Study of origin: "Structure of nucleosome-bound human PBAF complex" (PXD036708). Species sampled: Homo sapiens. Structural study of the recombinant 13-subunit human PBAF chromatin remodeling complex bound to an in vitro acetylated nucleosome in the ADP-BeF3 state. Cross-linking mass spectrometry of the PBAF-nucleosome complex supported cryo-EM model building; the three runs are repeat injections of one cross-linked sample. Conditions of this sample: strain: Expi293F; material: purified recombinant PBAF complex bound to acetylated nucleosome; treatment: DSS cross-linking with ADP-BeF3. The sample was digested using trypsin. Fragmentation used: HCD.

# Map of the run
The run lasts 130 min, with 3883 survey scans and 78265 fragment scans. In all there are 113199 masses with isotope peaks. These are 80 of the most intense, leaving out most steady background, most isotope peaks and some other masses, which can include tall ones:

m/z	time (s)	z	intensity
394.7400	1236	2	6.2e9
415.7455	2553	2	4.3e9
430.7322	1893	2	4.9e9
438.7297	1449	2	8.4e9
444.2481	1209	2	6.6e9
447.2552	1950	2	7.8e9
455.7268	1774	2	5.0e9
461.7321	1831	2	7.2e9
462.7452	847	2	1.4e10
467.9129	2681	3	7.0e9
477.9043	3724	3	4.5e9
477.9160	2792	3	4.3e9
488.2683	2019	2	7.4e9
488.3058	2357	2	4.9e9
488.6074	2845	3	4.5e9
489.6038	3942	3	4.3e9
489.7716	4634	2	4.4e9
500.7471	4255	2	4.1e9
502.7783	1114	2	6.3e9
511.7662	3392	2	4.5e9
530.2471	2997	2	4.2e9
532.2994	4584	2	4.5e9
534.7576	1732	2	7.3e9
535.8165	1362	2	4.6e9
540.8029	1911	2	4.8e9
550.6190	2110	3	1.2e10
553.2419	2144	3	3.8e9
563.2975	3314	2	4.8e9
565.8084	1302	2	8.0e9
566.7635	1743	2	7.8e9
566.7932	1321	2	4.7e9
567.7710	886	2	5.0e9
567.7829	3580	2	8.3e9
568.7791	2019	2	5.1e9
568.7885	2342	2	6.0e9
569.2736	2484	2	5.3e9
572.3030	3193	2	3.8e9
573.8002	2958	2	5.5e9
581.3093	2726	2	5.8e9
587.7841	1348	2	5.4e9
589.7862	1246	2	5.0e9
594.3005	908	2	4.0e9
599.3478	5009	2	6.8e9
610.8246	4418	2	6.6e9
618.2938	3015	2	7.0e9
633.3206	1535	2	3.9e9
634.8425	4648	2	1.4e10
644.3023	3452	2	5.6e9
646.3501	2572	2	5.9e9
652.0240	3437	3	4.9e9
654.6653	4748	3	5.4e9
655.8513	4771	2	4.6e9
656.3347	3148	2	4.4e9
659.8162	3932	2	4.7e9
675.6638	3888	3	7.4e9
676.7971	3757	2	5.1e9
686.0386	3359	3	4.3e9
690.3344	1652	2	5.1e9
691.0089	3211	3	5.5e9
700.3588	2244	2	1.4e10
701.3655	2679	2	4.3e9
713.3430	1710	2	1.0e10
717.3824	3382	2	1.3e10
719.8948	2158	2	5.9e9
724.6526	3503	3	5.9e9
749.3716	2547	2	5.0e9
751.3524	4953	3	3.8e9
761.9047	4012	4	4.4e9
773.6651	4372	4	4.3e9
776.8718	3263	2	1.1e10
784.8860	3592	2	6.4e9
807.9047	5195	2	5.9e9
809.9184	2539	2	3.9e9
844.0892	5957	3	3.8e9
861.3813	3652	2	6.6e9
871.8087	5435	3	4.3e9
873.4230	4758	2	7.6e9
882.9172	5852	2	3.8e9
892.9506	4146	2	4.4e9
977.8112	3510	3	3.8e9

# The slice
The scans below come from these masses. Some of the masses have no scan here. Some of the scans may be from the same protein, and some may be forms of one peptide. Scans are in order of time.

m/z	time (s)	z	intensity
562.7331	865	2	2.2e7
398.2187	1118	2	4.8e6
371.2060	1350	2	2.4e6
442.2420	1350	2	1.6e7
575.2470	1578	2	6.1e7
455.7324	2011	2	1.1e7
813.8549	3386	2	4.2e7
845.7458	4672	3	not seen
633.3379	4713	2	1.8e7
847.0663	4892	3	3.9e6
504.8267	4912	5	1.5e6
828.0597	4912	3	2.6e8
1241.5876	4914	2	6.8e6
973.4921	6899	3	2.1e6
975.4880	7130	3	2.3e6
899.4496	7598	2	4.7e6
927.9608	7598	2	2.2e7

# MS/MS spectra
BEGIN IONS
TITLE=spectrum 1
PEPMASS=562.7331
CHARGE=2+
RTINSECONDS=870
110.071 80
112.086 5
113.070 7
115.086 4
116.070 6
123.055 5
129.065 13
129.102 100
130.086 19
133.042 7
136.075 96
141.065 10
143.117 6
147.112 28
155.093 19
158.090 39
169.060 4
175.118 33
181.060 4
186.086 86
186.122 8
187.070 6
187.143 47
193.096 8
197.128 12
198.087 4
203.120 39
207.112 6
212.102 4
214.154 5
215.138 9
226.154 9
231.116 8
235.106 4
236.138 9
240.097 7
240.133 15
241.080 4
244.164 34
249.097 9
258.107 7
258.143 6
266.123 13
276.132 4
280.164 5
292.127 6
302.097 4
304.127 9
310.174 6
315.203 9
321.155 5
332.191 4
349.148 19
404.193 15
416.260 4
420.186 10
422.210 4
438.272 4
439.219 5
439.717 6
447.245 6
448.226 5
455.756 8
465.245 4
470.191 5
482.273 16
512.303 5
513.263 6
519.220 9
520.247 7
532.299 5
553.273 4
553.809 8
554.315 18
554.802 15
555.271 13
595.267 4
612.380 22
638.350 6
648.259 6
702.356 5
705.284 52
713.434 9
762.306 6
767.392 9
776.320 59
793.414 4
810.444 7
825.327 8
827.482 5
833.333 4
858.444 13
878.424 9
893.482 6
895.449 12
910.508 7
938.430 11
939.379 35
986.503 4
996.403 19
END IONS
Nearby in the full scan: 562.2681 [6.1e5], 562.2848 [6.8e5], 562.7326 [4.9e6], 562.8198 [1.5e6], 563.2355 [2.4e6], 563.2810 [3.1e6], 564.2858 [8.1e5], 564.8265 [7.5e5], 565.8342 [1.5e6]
Identified fragments: 147.112: y1+ +K, 244.164: y2+ +P, 404.193: y3+ +C(+57.02), 519.220: y4+ +D, 648.259: y5+ +E, 705.284: y6+ +G, 776.320: y7+ +A, 939.379: y8+ +Y, 470.191: y8++, 996.403: y9+ +G, 129.065: b1+ +(+57.02)-A, 186.086: b2+ +G, 349.148: b3+ +Y, 420.186: b4+ +A, 129.102: y1-H2O+, 130.086: y1-NH3+, 226.154: y2-H2O+, 158.090: a2+, 321.155: a3+, 240.097: int(AGE-H2O), 258.107: int(AGE), 292.127: int(GYA), 302.097: int(GED), 133.042: immonium C(cam), 136.075: immonium Y
Top candidate: (+57.02)-AGYAGEDC(+57.02)PK 90%
From: Actin-like protein 6A (ACTL6A, O96019) (or a close relative)

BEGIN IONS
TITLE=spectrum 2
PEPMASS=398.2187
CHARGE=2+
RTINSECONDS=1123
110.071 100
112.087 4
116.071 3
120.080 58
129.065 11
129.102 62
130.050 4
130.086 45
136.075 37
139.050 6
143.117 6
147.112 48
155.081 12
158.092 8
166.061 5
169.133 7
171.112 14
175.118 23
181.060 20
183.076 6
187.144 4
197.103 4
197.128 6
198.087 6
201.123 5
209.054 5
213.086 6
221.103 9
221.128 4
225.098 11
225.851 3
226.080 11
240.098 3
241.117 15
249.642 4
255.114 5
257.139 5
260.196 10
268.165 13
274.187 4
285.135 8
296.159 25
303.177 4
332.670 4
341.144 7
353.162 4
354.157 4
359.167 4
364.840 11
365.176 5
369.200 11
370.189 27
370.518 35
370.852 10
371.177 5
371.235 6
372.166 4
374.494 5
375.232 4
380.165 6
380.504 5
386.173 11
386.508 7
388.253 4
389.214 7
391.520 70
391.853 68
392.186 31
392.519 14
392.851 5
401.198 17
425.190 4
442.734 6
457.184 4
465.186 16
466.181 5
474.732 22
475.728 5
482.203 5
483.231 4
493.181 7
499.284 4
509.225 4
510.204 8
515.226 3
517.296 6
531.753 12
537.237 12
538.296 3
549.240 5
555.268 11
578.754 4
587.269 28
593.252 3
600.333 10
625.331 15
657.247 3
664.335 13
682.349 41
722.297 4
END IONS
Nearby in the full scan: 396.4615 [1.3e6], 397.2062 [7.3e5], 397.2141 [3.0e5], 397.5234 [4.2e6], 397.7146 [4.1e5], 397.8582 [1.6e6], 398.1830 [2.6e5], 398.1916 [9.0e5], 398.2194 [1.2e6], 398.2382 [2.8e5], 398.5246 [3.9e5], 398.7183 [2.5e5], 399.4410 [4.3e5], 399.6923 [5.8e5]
Identified fragments: 175.118: y1+ +R, 274.187: y2+ +V, 375.232: y3+ +T, 538.296: y4+ +Y, 625.331: y5+ +S, 682.349: y6+ +G, 171.112: b2+ +IG, 158.092: y1-NH3+, 664.335: y6-H2O+, 332.670: y6-H2O++, 143.117: a2+, 389.214: p-H2O++, 112.087: immonium R-NH3, 136.075: immonium Y
Top candidate: IGSYTVR 90%
From: Actin-like protein 6A (ACTL6A, O96019)

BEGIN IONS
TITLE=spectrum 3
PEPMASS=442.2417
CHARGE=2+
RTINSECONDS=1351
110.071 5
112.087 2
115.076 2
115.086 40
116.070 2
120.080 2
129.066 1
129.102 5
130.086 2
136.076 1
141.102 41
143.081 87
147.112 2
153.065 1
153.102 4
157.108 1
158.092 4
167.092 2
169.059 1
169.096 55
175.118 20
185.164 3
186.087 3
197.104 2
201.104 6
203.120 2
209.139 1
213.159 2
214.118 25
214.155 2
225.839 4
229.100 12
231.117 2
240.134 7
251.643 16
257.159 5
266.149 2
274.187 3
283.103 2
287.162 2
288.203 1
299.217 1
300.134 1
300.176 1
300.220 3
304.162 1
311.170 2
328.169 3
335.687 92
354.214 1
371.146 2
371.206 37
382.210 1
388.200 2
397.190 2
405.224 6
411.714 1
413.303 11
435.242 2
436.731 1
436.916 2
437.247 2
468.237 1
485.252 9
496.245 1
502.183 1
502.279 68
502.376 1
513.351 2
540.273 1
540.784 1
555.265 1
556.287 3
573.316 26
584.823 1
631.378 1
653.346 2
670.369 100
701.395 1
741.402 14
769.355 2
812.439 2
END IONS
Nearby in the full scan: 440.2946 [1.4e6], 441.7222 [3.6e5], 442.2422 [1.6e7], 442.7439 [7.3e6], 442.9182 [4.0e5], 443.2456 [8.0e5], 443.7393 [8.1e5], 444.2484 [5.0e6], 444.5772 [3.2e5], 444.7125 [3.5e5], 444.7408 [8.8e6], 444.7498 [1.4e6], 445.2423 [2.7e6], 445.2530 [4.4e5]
Identified fragments: 175.118: y1+ +R, 274.187: y2+ +V, 405.224: y3+ +M, 502.279: y4+ +P, 251.643: y4++, 573.316: y5+ +A, 287.162: y5++, 670.369: y6+ +P, 335.687: y6++, 741.402: y7+ +A, 371.206: y7++, 812.439: y8+ +A, 143.081: b2+ +AA, 214.118: b3+ +A, 311.170: b4+ +P, 382.210: b5+ +A, 157.108: y1-H2O+, 158.092: y1-NH3+, 257.159: y2-NH3+, 388.200: y3-NH3+, 485.252: y4-NH3+, 556.287: y5-NH3+, 653.346: y6-NH3+, 115.086: a2+, 354.214: a5+, 141.102: int(AP-CO), 169.096: int(AP), 201.104: int(PM-CO), 203.120: int(MV-CO), 229.100: int(PM), 231.117: int(MV), 240.134: int(AAP), 266.149: int(PAP), 300.134: int(APM), 328.169: int(PMV), 397.190: int(PAPM), 112.087: immonium R-NH3
Top candidate: AAAPAPMVR 99%
From: INO80 complex subunit B (INO80B, Q9C086)

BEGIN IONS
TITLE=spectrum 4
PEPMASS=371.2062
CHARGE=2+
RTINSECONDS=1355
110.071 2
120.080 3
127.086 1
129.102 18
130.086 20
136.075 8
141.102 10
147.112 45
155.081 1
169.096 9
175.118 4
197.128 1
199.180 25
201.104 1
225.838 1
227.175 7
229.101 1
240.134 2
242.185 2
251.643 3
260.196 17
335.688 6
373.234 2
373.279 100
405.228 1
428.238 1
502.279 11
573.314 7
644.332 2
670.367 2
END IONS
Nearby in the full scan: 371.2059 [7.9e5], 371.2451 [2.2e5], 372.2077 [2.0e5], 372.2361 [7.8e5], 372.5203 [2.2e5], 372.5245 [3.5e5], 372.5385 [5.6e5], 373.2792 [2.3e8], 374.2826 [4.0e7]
Compared with scan 3, this peptide measures about 142.07 Da lighter. The two peak together, so the shorter may have broken off the longer in the ion source. The peaks in common include scan 3's y1+, y3+, y4+, y4++, y5+, y6+ and y6++. Shifted by that mass: scan 3's b4+ to 169.096 (b2+ here), b5+ to 240.134 (b3+ here).
Identified fragments: 175.118: y1+ +R, 405.228: y3+ +MV, 502.279: y4+ +P, 251.643: y4++, 573.314: y5+ +A, 670.367: y6+ +P, 335.688: y6++, 169.096: b2+ +AP, 240.134: b3+ +A, 141.102: a2+
Top candidate: APAPMVR 99%
From: INO80 complex subunit B (INO80B, Q9C086)

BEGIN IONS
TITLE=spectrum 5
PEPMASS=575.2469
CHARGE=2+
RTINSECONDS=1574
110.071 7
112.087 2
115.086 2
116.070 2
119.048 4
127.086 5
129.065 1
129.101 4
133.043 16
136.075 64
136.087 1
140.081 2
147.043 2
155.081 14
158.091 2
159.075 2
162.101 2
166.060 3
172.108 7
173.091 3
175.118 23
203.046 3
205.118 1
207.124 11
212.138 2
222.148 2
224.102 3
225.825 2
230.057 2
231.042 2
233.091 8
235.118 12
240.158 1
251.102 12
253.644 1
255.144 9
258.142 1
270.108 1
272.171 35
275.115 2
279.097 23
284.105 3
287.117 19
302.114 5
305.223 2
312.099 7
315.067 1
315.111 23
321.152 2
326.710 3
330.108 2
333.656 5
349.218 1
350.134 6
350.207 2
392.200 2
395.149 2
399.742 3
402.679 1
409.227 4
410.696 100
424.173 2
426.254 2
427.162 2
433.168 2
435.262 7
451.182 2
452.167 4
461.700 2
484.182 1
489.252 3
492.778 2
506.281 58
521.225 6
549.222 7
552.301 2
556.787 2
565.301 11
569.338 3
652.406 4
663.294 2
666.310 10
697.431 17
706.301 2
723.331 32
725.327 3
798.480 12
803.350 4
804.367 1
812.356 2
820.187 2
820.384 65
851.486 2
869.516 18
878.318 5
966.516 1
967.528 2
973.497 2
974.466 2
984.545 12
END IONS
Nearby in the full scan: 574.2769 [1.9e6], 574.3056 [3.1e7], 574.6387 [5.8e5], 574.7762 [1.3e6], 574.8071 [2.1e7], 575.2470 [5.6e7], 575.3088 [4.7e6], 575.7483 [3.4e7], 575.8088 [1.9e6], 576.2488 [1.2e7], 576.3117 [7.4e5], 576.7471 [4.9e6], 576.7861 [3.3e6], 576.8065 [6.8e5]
Identified fragments: 175.118: y1+ +R, 272.171: y2+ +P, 409.227: y3+ +H, 506.281: y4+ +P, 666.310: y5+ +C(+57.02), 333.656: y5++, 723.331: y6+ +G, 820.384: y7+ +P, 410.696: y7++, 231.042: b2+ +C(+39.99)S, 330.108: b3+ +V, 427.162: b4+ +P, 484.182: b5+ +G, 878.318: b8+ +C(+57.02)PH, 158.091: y1-NH3+, 255.144: y2-NH3+, 392.200: y3-NH3+, 489.252: y4-NH3+, 706.301: y6-NH3+, 803.350: y7-NH3+, 312.099: b3-H2O+, 203.046: a2+, 302.114: a3+, 127.086: int(PG-CO), 155.081: int(PG), 207.124: int(PH-CO), 235.118: int(PH), 315.111: int(PGC(+57.02)), 395.149: int(C(+57.02)PH), 452.167: int(GC(+57.02)PH), 549.222: int(PGC(+57.02)PH), 110.071: immonium H, 112.087: immonium R-NH3, 133.043: immonium C(cam)
Top candidate: C(+39.99)SVPGC(+57.02)PHPR 75%
From: INO80 complex subunit B (INO80B, Q9C086), if the peptide is right

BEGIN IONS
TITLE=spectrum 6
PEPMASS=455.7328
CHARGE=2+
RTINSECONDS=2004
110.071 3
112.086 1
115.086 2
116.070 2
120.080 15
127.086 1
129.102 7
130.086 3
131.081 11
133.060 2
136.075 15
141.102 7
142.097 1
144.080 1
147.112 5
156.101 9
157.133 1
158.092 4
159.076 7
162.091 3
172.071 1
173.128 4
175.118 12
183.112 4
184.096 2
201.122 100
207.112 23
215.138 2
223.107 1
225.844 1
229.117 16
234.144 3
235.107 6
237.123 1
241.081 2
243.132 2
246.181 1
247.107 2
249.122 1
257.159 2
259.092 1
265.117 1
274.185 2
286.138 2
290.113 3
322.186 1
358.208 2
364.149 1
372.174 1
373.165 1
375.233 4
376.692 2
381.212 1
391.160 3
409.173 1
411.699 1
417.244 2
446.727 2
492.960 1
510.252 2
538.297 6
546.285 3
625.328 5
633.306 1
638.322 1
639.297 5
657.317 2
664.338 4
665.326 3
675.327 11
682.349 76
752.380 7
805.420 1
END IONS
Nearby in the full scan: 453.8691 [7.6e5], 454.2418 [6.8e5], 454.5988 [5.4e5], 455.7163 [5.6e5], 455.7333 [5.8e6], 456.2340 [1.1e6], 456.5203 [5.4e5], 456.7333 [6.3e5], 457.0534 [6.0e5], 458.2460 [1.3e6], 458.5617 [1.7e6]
Compared with scan 2, this peptide measures about 115.03 Da heavier. Shared peaks include scan 2's y1+, y2+, y3+, y4+, y5+ and y6+. Shifted by that mass: that scan's b2+ to 286.138 (b3+ here).
Identified fragments: 175.118: y1+ +R, 274.185: y2+ +V, 375.233: y3+ +T, 538.297: y4+ +Y, 625.328: y5+ +S, 682.349: y6+ +G, 229.117: b2+ +DI, 286.138: b3+ +G, 158.092: y1-NH3+, 257.159: y2-NH3+, 358.208: y3-NH3+, 664.338: y6-H2O+, 665.326: y6-NH3+, 201.122: a2+, 446.727: p-H2O++, 237.123: int(YT-CO), 247.107: int(YT-H2O), 265.117: int(YT), 409.173: int(GSYT), 112.086: immonium R-NH3, 136.075: immonium Y
Top candidate: DIGSYTVR 99%
From: Actin-like protein 6A (ACTL6A, O96019)

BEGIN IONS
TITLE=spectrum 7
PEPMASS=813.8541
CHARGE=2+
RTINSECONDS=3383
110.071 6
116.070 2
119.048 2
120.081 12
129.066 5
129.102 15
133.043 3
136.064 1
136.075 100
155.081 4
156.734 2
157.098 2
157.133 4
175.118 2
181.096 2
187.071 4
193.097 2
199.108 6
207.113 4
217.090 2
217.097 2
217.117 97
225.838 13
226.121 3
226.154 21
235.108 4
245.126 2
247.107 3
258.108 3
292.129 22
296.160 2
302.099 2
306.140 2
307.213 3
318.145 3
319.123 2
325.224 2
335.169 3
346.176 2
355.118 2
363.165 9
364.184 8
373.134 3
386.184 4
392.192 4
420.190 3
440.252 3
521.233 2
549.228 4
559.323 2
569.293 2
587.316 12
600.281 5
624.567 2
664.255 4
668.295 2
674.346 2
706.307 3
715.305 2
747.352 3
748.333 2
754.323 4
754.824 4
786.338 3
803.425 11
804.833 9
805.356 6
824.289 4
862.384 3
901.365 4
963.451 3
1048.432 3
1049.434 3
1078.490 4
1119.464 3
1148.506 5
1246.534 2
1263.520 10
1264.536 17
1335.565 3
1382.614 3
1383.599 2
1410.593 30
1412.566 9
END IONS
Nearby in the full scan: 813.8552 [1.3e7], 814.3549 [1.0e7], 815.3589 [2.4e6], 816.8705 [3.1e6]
Identified fragments: 217.117: y2+ +PT, 364.184: y3+ +F, 803.425: y7+, 963.451: y8+ +C(+57.02), 1078.490: y9+ +D, 1264.536: y11+ +GE, 1335.565: y12+ +A, 668.295: y12++, 129.066: b2+ +AG, 292.129: b3+ +Y, 363.165: b4+ +A, 420.190: b5+ +G, 549.228: b6+ +E, 664.255: b7+ +D, 824.289: b8+ +C(+57.02), 1049.434: b10+ +PK, 1148.506: b11+ +V, 1263.520: b12+ +D, 1410.593: b13+ +F, 754.323: b14++ +P, 199.108: y2-H2O+, 346.176: y3-H2O+, 1246.534: y11-H2O+, 335.169: a4+, 392.192: a5+, 521.233: a6+, 805.356: p-NH3++, 187.071: int(GE), 207.113: int(YA-CO), 226.154: int(PK), 235.108: int(YA), 245.126: int(FP), 258.108: int(AGE), 302.099: int(GED), 325.224: int(PKV), 373.134: int(AGED), 386.184: int(C(+57.02)PK), 440.252: int(PKVD), 587.316: int(PKVDF), 120.081: immonium F, 133.043: immonium C(cam), 136.075: immonium Y, 754.824: b14++ 13C
Top candidate: AGYAGEDC(+57.02)PKVDFPT 99%
From: Actin-like protein 6A (ACTL6A, O96019)

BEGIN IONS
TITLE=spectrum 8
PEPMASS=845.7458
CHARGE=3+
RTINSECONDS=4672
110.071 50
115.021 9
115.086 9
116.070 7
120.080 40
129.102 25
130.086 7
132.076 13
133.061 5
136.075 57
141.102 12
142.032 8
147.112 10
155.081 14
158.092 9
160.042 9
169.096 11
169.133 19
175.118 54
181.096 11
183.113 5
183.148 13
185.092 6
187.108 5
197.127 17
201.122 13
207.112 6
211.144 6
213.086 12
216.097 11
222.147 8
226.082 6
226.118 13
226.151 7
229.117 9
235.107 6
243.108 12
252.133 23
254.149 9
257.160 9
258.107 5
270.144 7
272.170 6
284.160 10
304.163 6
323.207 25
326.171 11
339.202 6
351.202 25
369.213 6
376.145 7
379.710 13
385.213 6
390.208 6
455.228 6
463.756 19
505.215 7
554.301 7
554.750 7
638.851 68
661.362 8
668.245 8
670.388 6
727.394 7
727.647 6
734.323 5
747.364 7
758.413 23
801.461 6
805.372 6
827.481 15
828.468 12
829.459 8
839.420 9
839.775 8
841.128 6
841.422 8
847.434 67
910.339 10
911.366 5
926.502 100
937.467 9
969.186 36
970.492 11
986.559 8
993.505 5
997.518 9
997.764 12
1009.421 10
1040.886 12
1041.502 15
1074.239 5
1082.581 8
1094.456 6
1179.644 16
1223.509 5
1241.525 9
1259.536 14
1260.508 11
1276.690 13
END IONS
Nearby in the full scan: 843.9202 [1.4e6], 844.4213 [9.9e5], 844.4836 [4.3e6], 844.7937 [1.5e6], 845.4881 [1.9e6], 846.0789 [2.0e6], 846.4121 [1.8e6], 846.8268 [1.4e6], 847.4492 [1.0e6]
Identified fragments: 175.118: y1+ +R, 390.208: y3+ +SQ, 661.362: y6+ +TAV, 758.413: y7+ +P, 379.710: y7++, 926.502: y9+ +PA, 463.756: y9++, 1179.644: y12+ +PGV, 1276.690: y13+ +P, 638.851: y13++, 1259.536: b12+, 158.092: y1-NH3+, 1094.456: b11-H2O+, 1241.525: b12-H2O+, 216.097: int(SGA), 252.133: int(PPG), 254.149: int(PGV), 270.144: int(APT), 351.202: int(PPGV), 369.213: int(PTAV), 120.080: immonium F, 136.075: immonium Y
Top candidate: YC(+57.02)SGAQGSTLSFPPGVPAPTAVSQR 90%
From: INO80 complex subunit B (INO80B, Q9C086)

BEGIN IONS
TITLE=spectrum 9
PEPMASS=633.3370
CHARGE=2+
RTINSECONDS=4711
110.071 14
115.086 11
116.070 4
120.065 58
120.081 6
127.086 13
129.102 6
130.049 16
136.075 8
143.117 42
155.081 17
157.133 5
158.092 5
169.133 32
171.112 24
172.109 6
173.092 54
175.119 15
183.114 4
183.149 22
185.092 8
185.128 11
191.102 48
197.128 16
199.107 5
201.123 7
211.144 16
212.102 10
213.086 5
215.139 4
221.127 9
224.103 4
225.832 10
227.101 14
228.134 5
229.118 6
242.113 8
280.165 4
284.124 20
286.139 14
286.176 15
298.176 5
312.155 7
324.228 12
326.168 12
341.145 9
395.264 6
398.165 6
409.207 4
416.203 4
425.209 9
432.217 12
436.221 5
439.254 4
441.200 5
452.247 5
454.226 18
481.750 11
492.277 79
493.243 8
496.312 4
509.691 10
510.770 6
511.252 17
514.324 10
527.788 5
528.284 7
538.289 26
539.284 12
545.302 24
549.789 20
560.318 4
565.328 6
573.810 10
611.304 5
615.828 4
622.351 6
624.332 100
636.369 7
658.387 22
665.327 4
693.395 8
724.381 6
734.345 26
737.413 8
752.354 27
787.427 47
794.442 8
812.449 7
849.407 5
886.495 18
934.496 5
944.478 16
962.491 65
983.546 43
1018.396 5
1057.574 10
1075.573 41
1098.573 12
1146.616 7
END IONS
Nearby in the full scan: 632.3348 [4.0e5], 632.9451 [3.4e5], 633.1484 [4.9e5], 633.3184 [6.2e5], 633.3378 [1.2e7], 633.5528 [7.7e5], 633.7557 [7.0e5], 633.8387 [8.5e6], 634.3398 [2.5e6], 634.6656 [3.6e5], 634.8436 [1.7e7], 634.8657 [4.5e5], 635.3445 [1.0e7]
Identified fragments: 120.065: y1+ +T, 191.102: y2+ +A, 514.324: y5+ +PLL, 812.449: y9+, 171.112: b2+ +LG, 228.134: b3+ +G, 454.226: b5+ +PE, 511.252: b6+ +G, 665.327: b8+ +PG, 752.354: b9+ +S, 849.407: b10+ +P, 962.491: b11+ +L, 1075.573: b12+ +L, 1146.616: b13+ +A, 173.092: y2-H2O+, 286.176: y3-H2O+, 496.312: y5-H2O+, 737.413: y8-H2O+, 794.442: y9-H2O+, 436.221: b5-H2O+, 493.243: b6-H2O+, 734.345: b9-H2O+, 944.478: b11-H2O+, 1057.574: b12-H2O+, 143.117: a2+, 934.496: a11+, 624.332: p-H2O++, 127.086: int(GP-CO), 155.081: int(GP), 157.133: int(LA-CO), 183.149: int(PL-CO), 185.092: int(SP), 185.128: int(LA), 199.107: int(PE-CO), 211.144: int(PL), 212.102: int(GGP), 224.103: int(PGS-H2O), 227.101: int(PE), 242.113: int(PGS), 280.165: int(SPL-H2O), 284.124: int(GPE), 298.176: int(SPL), 324.228: int(PLL), 341.145: int(GGPE), 395.264: int(PLLA), 452.247: int(PGSPL)
Top candidate: LGGPEGPGSPLLAT 99%
From: INO80 complex subunit B (INO80B, Q9C086)

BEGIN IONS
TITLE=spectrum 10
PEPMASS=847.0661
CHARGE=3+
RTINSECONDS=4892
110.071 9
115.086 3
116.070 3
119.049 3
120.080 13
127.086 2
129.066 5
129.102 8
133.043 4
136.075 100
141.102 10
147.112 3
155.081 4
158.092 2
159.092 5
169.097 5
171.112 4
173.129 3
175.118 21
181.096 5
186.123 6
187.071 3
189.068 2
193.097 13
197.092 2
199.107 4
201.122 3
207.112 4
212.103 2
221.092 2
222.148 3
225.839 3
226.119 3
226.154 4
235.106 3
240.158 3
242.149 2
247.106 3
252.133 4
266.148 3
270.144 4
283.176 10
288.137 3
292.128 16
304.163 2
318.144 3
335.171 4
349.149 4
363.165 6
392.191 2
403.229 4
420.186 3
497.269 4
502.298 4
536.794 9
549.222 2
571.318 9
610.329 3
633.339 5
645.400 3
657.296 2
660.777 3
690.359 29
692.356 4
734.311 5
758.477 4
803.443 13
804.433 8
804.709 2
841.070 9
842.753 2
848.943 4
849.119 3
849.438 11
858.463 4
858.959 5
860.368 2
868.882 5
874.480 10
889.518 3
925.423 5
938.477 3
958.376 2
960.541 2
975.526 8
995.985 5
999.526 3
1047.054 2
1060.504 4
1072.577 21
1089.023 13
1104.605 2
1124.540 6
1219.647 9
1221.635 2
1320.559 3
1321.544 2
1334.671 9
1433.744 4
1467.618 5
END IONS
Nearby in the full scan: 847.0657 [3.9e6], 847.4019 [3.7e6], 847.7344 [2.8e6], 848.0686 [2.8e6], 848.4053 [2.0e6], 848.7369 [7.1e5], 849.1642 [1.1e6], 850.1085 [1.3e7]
Relative to scan 7, this peptide measures about 912.48 Da heavier. Recurring here: that scan's b2+, b3+, b4+ and b5+. Moved by the same mass, divided by the ion's charge: scan 7's y12++ to 1124.540 (y20++ here).
Identified fragments: 175.118: y1+ +R, 304.163: y2+ +E, 403.229: y3+ +V, 502.298: y4+ +V, 633.339: y5+ +M, 690.359: y6+ +G, 803.443: y7+ +I, 874.480: y8+ +A, 975.526: y9+ +T, 1072.577: y10+ +P, 536.794: y10++, 1219.647: y11+ +F, 610.329: y11++, 1334.671: y12+ +D, 1433.744: y13+ +V, 858.463: y15++ +PK(+57.02), 938.477: y16++ +C(+57.02), 995.985: y17++ +D, 1060.504: y18++ +E, 1089.023: y19++ +G, 1124.540: y20++ +A, 129.066: b2+ +AG, 292.128: b3+ +Y, 363.165: b4+ +A, 420.186: b5+ +G, 1320.559: b12+, 660.777: b12++, 1467.618: b13+ +F, 734.311: b13++, 868.882: b16++ +PTA, 925.423: b17++ +I, 158.092: y1-NH3+, 860.368: b16-NH3++, 335.171: a4+, 392.191: a5+, 841.070: p-H2O+++, 171.112: int(IG), 181.096: int(PT-H2O), 187.071: int(GE), 189.068: int(GM), 193.097: int(GY-CO), 199.107: int(PT), 207.112: int(YA-CO), 221.092: int(GY), 235.106: int(YA), 242.149: int(AIG), 252.133: int(PTA-H2O), 270.144: int(PTA), 283.176: int(PK(+57.02)), 288.137: int(GMV), 349.149: int(GYAG), 497.269: int(PK(+57.02)VD), 120.080: immonium F, 133.043: immonium C(cam), 136.075: immonium Y, 858.959: y15++ 13C
Top candidate: AGYAGEDC(+57.02)PK(+57.02)VDFPTAIGMVVER 75%
From: Actin-like protein 6A (ACTL6A, O96019), if the peptide is right

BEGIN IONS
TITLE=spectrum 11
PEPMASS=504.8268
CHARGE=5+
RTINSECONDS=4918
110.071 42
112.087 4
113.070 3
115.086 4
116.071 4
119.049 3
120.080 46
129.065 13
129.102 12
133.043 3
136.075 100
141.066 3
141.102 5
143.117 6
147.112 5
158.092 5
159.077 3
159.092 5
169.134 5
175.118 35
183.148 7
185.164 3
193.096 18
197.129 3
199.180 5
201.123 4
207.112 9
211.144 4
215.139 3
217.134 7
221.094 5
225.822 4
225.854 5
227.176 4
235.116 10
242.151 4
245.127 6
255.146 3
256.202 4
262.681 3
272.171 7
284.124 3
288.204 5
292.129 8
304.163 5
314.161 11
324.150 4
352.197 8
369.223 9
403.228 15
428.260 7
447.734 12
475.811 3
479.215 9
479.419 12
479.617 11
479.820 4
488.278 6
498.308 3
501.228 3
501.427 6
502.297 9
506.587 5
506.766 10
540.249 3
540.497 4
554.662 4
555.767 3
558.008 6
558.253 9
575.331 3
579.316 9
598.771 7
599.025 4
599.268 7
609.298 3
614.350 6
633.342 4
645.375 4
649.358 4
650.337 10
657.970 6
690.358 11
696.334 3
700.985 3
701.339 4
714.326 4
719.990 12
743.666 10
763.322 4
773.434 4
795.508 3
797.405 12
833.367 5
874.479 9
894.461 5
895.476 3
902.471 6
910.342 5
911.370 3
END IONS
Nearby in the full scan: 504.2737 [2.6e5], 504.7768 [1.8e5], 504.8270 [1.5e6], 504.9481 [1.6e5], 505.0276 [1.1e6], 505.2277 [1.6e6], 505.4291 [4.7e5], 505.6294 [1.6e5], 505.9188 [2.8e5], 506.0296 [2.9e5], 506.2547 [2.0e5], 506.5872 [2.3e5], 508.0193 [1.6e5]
Identified fragments: none
Top candidate: not identified

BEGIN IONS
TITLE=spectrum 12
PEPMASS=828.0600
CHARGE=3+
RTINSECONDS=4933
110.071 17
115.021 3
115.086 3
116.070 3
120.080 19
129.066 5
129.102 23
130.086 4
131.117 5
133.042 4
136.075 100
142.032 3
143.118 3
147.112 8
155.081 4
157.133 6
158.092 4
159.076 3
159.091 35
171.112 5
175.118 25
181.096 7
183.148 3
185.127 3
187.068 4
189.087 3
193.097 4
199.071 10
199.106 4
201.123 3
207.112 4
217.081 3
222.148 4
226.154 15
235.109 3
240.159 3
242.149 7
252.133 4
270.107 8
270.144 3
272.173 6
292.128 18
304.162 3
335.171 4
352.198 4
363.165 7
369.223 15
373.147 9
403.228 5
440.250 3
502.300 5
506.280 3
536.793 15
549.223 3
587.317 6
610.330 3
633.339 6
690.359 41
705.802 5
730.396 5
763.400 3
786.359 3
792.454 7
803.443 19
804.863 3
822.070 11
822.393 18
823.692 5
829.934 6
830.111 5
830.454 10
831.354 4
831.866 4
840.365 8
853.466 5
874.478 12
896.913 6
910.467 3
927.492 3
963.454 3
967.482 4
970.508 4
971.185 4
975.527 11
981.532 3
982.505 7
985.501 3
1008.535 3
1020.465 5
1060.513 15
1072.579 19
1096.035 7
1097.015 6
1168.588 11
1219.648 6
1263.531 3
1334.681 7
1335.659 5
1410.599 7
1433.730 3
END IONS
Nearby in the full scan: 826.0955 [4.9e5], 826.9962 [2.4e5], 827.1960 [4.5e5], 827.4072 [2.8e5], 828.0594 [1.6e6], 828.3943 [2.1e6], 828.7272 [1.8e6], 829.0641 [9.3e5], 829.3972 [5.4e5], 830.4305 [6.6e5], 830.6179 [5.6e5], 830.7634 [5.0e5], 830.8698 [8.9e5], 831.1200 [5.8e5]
Relative to scan 7, this peptide measures about 855.46 Da heavier. Shared peaks include scan 7's b2+, b3+, b4+, b6+, b12+ and b13+. Moved by the same mass, divided by the ion's charge: that scan's y2+ to 1072.579 (y10+ here), y3+ to 1219.648 (y11+ here), y12++ to 1096.035 (y20++ here).
Identified fragments: 175.118: y1+ +R, 304.162: y2+ +E, 403.228: y3+ +V, 502.300: y4+ +V, 633.339: y5+ +M, 690.359: y6+ +G, 803.443: y7+ +I, 874.478: y8+ +A, 975.527: y9+ +T, 1072.579: y10+ +P, 536.793: y10++, 1219.648: y11+ +F, 610.330: y11++, 1334.681: y12+ +D, 1433.730: y13+ +V, 967.482: y17++, 1060.513: y19++ +GE, 1096.035: y20++ +A, 129.066: b2+ +AG, 292.128: b3+ +Y, 363.165: b4+ +A, 549.223: b6+ +GE, 1263.531: b12+, 1410.599: b13+ +F, 705.802: b13++, 804.863: b15++ +PT, 840.365: b16++ +A, 896.913: b17++ +I, 158.092: y1-NH3+, 831.354: b16-H2O++, 831.866: b16-NH3++, 335.171: a4+, 822.393: p-NH3+++, 143.118: int(IG-CO), 157.133: int(AI-CO), 171.112: int(IG), 181.096: int(PT-H2O), 185.127: int(AI), 199.106: int(PT), 207.112: int(YA-CO), 226.154: int(PK), 235.109: int(YA), 242.149: int(AIG), 252.133: int(PTA-H2O), 270.144: int(PTA), 440.250: int(PKVD), 587.317: int(PKVDF), 120.080: immonium F, 133.042: immonium C(cam), 136.075: immonium Y
Top candidate: AGYAGEDC(+57.02)PKVDFPTAIGMVVER 99%
From: Actin-like protein 6A (ACTL6A, O96019)

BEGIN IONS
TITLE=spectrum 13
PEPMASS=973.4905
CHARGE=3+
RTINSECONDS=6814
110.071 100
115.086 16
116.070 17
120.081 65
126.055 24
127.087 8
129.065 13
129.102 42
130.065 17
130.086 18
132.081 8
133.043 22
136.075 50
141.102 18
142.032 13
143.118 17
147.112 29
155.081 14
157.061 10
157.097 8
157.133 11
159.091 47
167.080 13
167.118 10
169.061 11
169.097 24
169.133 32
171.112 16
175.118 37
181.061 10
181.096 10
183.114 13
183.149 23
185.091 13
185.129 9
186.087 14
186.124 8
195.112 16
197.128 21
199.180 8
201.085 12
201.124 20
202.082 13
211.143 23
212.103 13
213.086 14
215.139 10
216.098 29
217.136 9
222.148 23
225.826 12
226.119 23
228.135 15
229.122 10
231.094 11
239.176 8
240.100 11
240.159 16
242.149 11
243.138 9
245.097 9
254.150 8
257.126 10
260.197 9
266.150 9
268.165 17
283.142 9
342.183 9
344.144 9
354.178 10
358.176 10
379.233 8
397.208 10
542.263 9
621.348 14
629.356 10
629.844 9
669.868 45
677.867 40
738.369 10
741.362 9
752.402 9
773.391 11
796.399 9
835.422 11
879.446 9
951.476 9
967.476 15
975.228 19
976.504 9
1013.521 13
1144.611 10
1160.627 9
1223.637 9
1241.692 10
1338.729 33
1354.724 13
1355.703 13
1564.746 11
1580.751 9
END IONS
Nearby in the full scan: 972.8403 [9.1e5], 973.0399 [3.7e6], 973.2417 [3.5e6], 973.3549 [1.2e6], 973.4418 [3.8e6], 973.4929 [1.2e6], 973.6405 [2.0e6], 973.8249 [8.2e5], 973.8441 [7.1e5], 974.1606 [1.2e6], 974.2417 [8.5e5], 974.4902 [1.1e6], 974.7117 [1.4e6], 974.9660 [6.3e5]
Identified fragments: 147.112: y1+ +K, 260.197: y2+ +L, 879.446: y7+, 1160.627: y10+ +PAL, 1354.724: y12+ +PP, 677.867: y12++, 216.098: b2+ +SQ, 741.362: b7+, 1564.746: b15+, 129.102: y1-H2O+, 130.086: y1-NH3+, 133.043: immonium C(cam)
Top candidate: SQPSPMLPLPVAEGC(+57.02)PPPALTEEM(+15.99)LLK 75%; else SQPSPM(+15.99)LPLPVAEGC(+57.02)PPPALTEEMLLK 15%
From: INO80 complex subunit B (INO80B, Q9C086)

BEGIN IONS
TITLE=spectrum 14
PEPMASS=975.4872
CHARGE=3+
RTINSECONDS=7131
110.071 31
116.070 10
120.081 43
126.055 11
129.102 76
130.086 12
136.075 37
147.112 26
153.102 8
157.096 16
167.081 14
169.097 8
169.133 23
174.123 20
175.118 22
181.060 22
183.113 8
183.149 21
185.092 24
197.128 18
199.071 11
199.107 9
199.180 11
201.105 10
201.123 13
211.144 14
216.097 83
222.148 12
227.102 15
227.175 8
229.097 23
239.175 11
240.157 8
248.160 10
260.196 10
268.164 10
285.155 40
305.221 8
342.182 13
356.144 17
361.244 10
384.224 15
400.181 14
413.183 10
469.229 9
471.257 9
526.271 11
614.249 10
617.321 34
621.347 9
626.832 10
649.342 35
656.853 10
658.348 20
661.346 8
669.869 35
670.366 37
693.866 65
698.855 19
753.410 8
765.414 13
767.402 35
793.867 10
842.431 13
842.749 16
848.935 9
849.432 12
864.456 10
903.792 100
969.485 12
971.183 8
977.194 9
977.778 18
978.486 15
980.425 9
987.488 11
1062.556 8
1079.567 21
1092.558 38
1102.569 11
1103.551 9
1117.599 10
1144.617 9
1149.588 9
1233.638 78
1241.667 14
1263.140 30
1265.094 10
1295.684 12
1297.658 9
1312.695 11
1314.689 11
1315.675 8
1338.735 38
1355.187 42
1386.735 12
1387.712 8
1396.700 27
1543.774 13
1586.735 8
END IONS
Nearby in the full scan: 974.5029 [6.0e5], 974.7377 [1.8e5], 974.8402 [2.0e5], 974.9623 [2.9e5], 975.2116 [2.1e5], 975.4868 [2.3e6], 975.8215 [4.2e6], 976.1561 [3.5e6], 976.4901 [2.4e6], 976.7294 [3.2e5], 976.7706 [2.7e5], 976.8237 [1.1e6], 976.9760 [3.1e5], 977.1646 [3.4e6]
Identified fragments: 147.112: y1+ +K, 260.196: y2+ +L, 1144.617: y10+, 1241.667: y11+ +P, 621.347: y11++, 1338.735: y12+ +P, 669.869: y12++, 987.488: y18++, 1092.558: y20++ +PL, 1263.140: y23++ +PML, 1355.187: y25++ +PS, 903.792: y25+++, 216.097: b2+ +SQ, 400.181: b4+ +PS, 1586.735: b15+, 129.102: y1-H2O+, 130.086: y1-NH3+, 661.346: y12-NH3++, 978.486: y18-H2O++, 1297.658: y24-H2O++, 199.071: b2-NH3+, 285.155: a3+, 969.485: p-H2O+++, 268.164: int(PVA), 342.182: int(PML), 413.183: int(PSPM), 526.271: int(PSPML), 670.366: y12++ 13C
Top candidate: SQPSPMLPLPVAEGC(+57.02)PPPALTEEMLLK with a sodium ion in place of a proton (+21.982 Da); the site is not settled 40%
From: INO80 complex subunit B (INO80B, Q9C086), if the peptide is right

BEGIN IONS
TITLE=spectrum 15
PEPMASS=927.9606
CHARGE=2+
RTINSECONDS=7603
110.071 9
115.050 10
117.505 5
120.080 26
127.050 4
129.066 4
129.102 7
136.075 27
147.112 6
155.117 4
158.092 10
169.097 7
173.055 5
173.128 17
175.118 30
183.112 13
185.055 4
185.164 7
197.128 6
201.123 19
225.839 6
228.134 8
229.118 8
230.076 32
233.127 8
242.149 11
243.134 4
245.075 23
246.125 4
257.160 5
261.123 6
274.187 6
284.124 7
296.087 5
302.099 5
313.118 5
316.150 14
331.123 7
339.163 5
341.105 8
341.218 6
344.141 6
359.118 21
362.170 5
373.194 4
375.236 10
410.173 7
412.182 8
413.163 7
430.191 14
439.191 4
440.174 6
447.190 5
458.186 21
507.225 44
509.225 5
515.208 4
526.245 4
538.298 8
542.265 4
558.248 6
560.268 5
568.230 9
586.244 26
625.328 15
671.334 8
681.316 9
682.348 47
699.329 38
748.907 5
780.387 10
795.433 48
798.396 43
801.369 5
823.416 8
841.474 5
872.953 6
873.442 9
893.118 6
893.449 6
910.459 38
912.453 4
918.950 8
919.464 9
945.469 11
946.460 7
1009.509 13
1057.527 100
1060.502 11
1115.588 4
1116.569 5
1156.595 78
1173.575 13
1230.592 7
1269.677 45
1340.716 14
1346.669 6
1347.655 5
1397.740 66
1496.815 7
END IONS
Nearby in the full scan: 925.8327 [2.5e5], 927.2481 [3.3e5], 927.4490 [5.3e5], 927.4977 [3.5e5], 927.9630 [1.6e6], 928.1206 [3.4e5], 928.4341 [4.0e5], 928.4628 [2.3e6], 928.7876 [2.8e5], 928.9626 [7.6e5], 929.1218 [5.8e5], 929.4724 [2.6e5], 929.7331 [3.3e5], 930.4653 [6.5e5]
Against scan 6, the neutral mass is about 944.46 Da heavier. The peaks in common include scan 6's y1+, y2+, y3+, y4+, y5+ and y6+. Moved by the same mass: scan 6's b2+ to 1173.575 (b12+ here), b3+ to 1230.592 (b13+ here).
Identified fragments: 175.118: y1+ +R, 274.187: y2+ +V, 375.236: y3+ +T, 538.298: y4+ +Y, 625.328: y5+ +S, 682.348: y6+ +G, 795.433: y7+ +I, 910.459: y8+ +D, 1057.527: y9+ +F, 1156.595: y10+ +V, 1269.677: y11+ +L, 1340.716: y12+ +A, 1397.740: y13+ +G, 1496.815: y14+ +V, 748.907: y14++, 115.050: b2+ +GG, 230.076: b3+ +D, 359.118: b4+ +E, 458.186: b5+ +V, 515.208: b6+ +G, 586.244: b7+ +A, 699.329: b8+ +L, 798.396: b9+ +V, 945.469: b10+ +F, 1173.575: b12+ +DI, 1230.592: b13+ +G, 158.092: y1-NH3+, 257.160: y2-NH3+, 341.105: b4-H2O+, 440.174: b5-H2O+, 568.230: b7-H2O+, 681.316: b8-H2O+, 780.387: b9-H2O+, 331.123: a4+, 430.191: a5+, 558.248: a7+, 671.334: a8+, 918.950: p-H2O++, 129.066: int(GA), 173.055: int(GD), 173.128: int(TV-CO), 183.112: int(TV-H2O), 201.123: int(TV), 228.134: int(VGA), 229.118: int(EV), 242.149: int(GAL), 245.075: int(DE), 302.099: int(GDE), 341.218: int(VGAL), 344.141: int(DEV), 362.170: int(VFD), 120.080: immonium F, 136.075: immonium Y
Top candidate: GGDEVGALVFDIGSYTVR 99%
From: Actin-like protein 6A (ACTL6A, O96019)

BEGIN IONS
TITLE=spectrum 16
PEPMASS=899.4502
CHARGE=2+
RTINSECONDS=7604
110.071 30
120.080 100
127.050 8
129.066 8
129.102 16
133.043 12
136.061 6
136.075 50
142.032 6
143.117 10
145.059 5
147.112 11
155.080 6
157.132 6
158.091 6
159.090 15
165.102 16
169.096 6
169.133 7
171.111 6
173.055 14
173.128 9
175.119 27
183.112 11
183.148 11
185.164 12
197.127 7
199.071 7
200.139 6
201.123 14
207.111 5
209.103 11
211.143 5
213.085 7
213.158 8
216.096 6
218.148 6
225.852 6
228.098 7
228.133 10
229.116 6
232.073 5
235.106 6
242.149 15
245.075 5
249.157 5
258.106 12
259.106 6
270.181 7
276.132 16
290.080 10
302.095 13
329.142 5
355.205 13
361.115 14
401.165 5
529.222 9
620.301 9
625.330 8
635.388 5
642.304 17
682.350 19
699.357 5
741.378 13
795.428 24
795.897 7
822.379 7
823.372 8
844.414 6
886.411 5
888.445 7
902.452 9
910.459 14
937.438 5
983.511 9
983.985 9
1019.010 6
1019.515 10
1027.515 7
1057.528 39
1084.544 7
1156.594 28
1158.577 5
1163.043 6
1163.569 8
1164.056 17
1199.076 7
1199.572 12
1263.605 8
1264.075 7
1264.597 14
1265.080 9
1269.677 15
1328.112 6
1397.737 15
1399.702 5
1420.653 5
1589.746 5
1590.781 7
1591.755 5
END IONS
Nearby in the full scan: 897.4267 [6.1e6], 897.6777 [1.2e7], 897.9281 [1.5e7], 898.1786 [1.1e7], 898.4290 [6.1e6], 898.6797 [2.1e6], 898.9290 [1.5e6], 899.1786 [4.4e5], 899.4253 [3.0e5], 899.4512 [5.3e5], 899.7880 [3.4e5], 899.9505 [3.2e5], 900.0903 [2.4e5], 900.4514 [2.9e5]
Relative to scan 15, the neutral mass is about 57.02 Da lighter. The two peak together, so the shorter may have broken off the longer in the ion source. Recurring here: that scan's y5+, y6+, y7+, y8+, y9+, y10+, y11+ and y13+. Shifted by that mass: scan 15's b3+ to 173.055 (b2+ here), b4+ to 302.095 (b3+ here), b5+ to 401.165 (b4+ here), b7+ to 529.222 (b6+ here), b8+ to 642.304 (b7+ here).
Identified fragments: 175.119: y1+ +R, 625.330: y5+, 682.350: y6+ +G, 795.428: y7+ +I, 910.459: y8+ +D, 1057.528: y9+ +F, 1156.594: y10+ +V, 1269.677: y11+ +L, 1397.737: y13+ +GA, 173.055: b2+ +GD, 302.095: b3+ +E, 401.165: b4+ +V, 529.222: b6+ +GA, 642.304: b7+ +L, 741.378: b8+ +V, 888.445: b9+ +F, 158.091: y1-NH3+, 145.059: a2+, 228.133: int(VGA), 242.149: int(GAL), 120.080: immonium F, 136.075: immonium Y
Top candidate: GDEVGALVFDIGSYTVR 99%
From: Actin-like protein 6A (ACTL6A, O96019)

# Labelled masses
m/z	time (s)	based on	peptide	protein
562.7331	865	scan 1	(+57.02)-AGYAGEDC(+57.02)PK	ACTL6A (or a close relative)
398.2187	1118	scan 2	IGSYTVR	ACTL6A
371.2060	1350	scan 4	APAPMVR	INO80B
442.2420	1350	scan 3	AAAPAPMVR	INO80B
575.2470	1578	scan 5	C(+39.99)SVPGC(+57.02)PHPR (uncertain)	INO80B, if the peptide is right
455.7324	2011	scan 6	DIGSYTVR	ACTL6A
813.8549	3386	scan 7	AGYAGEDC(+57.02)PKVDFPT	ACTL6A
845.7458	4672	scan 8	YC(+57.02)SGAQGSTLSFPPGVPAPTAVSQR	INO80B
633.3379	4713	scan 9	LGGPEGPGSPLLAT	INO80B
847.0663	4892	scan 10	AGYAGEDC(+57.02)PK(+57.02)VDFPTAIGMVVER (uncertain)	ACTL6A, if the peptide is right
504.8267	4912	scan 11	not assigned	-
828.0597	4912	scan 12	AGYAGEDC(+57.02)PKVDFPTAIGMVVER	ACTL6A
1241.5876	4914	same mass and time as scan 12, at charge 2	AGYAGEDC(+57.02)PKVDFPTAIGMVVER	ACTL6A
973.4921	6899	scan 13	SQPSPMLPLPVAEGC(+57.02)PPPALTEEM(+15.99)LLK (site uncertain)	INO80B
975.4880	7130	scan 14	SQPSPMLPLPVAEGC(+57.02)PPPALTEEMLLK plus a sodium ion in place of a proton (+21.982 Da), site not determined (only a guess)	INO80B, if the peptide is right
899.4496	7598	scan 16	GDEVGALVFDIGSYTVR	ACTL6A
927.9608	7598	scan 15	GGDEVGALVFDIGSYTVR	ACTL6A

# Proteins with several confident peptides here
- Scans 1, 2, 6, 7, 12, 15 and 16: 7 peptides of Actin-like protein 6A (ACTL6A, O96019). These scans cover residues 7-47 of its 429 residues. 1 of the peptides could also come from a close relative. Scan 10 may belong here too.
- Scans 3, 4, 8, 9 and 13: 5 peptides of INO80 complex subunit B (INO80B, Q9C086). These scans cover residues 189-215, 266-299 and 343-356 of its 356 residues. Scans 5 and 14 may belong here too.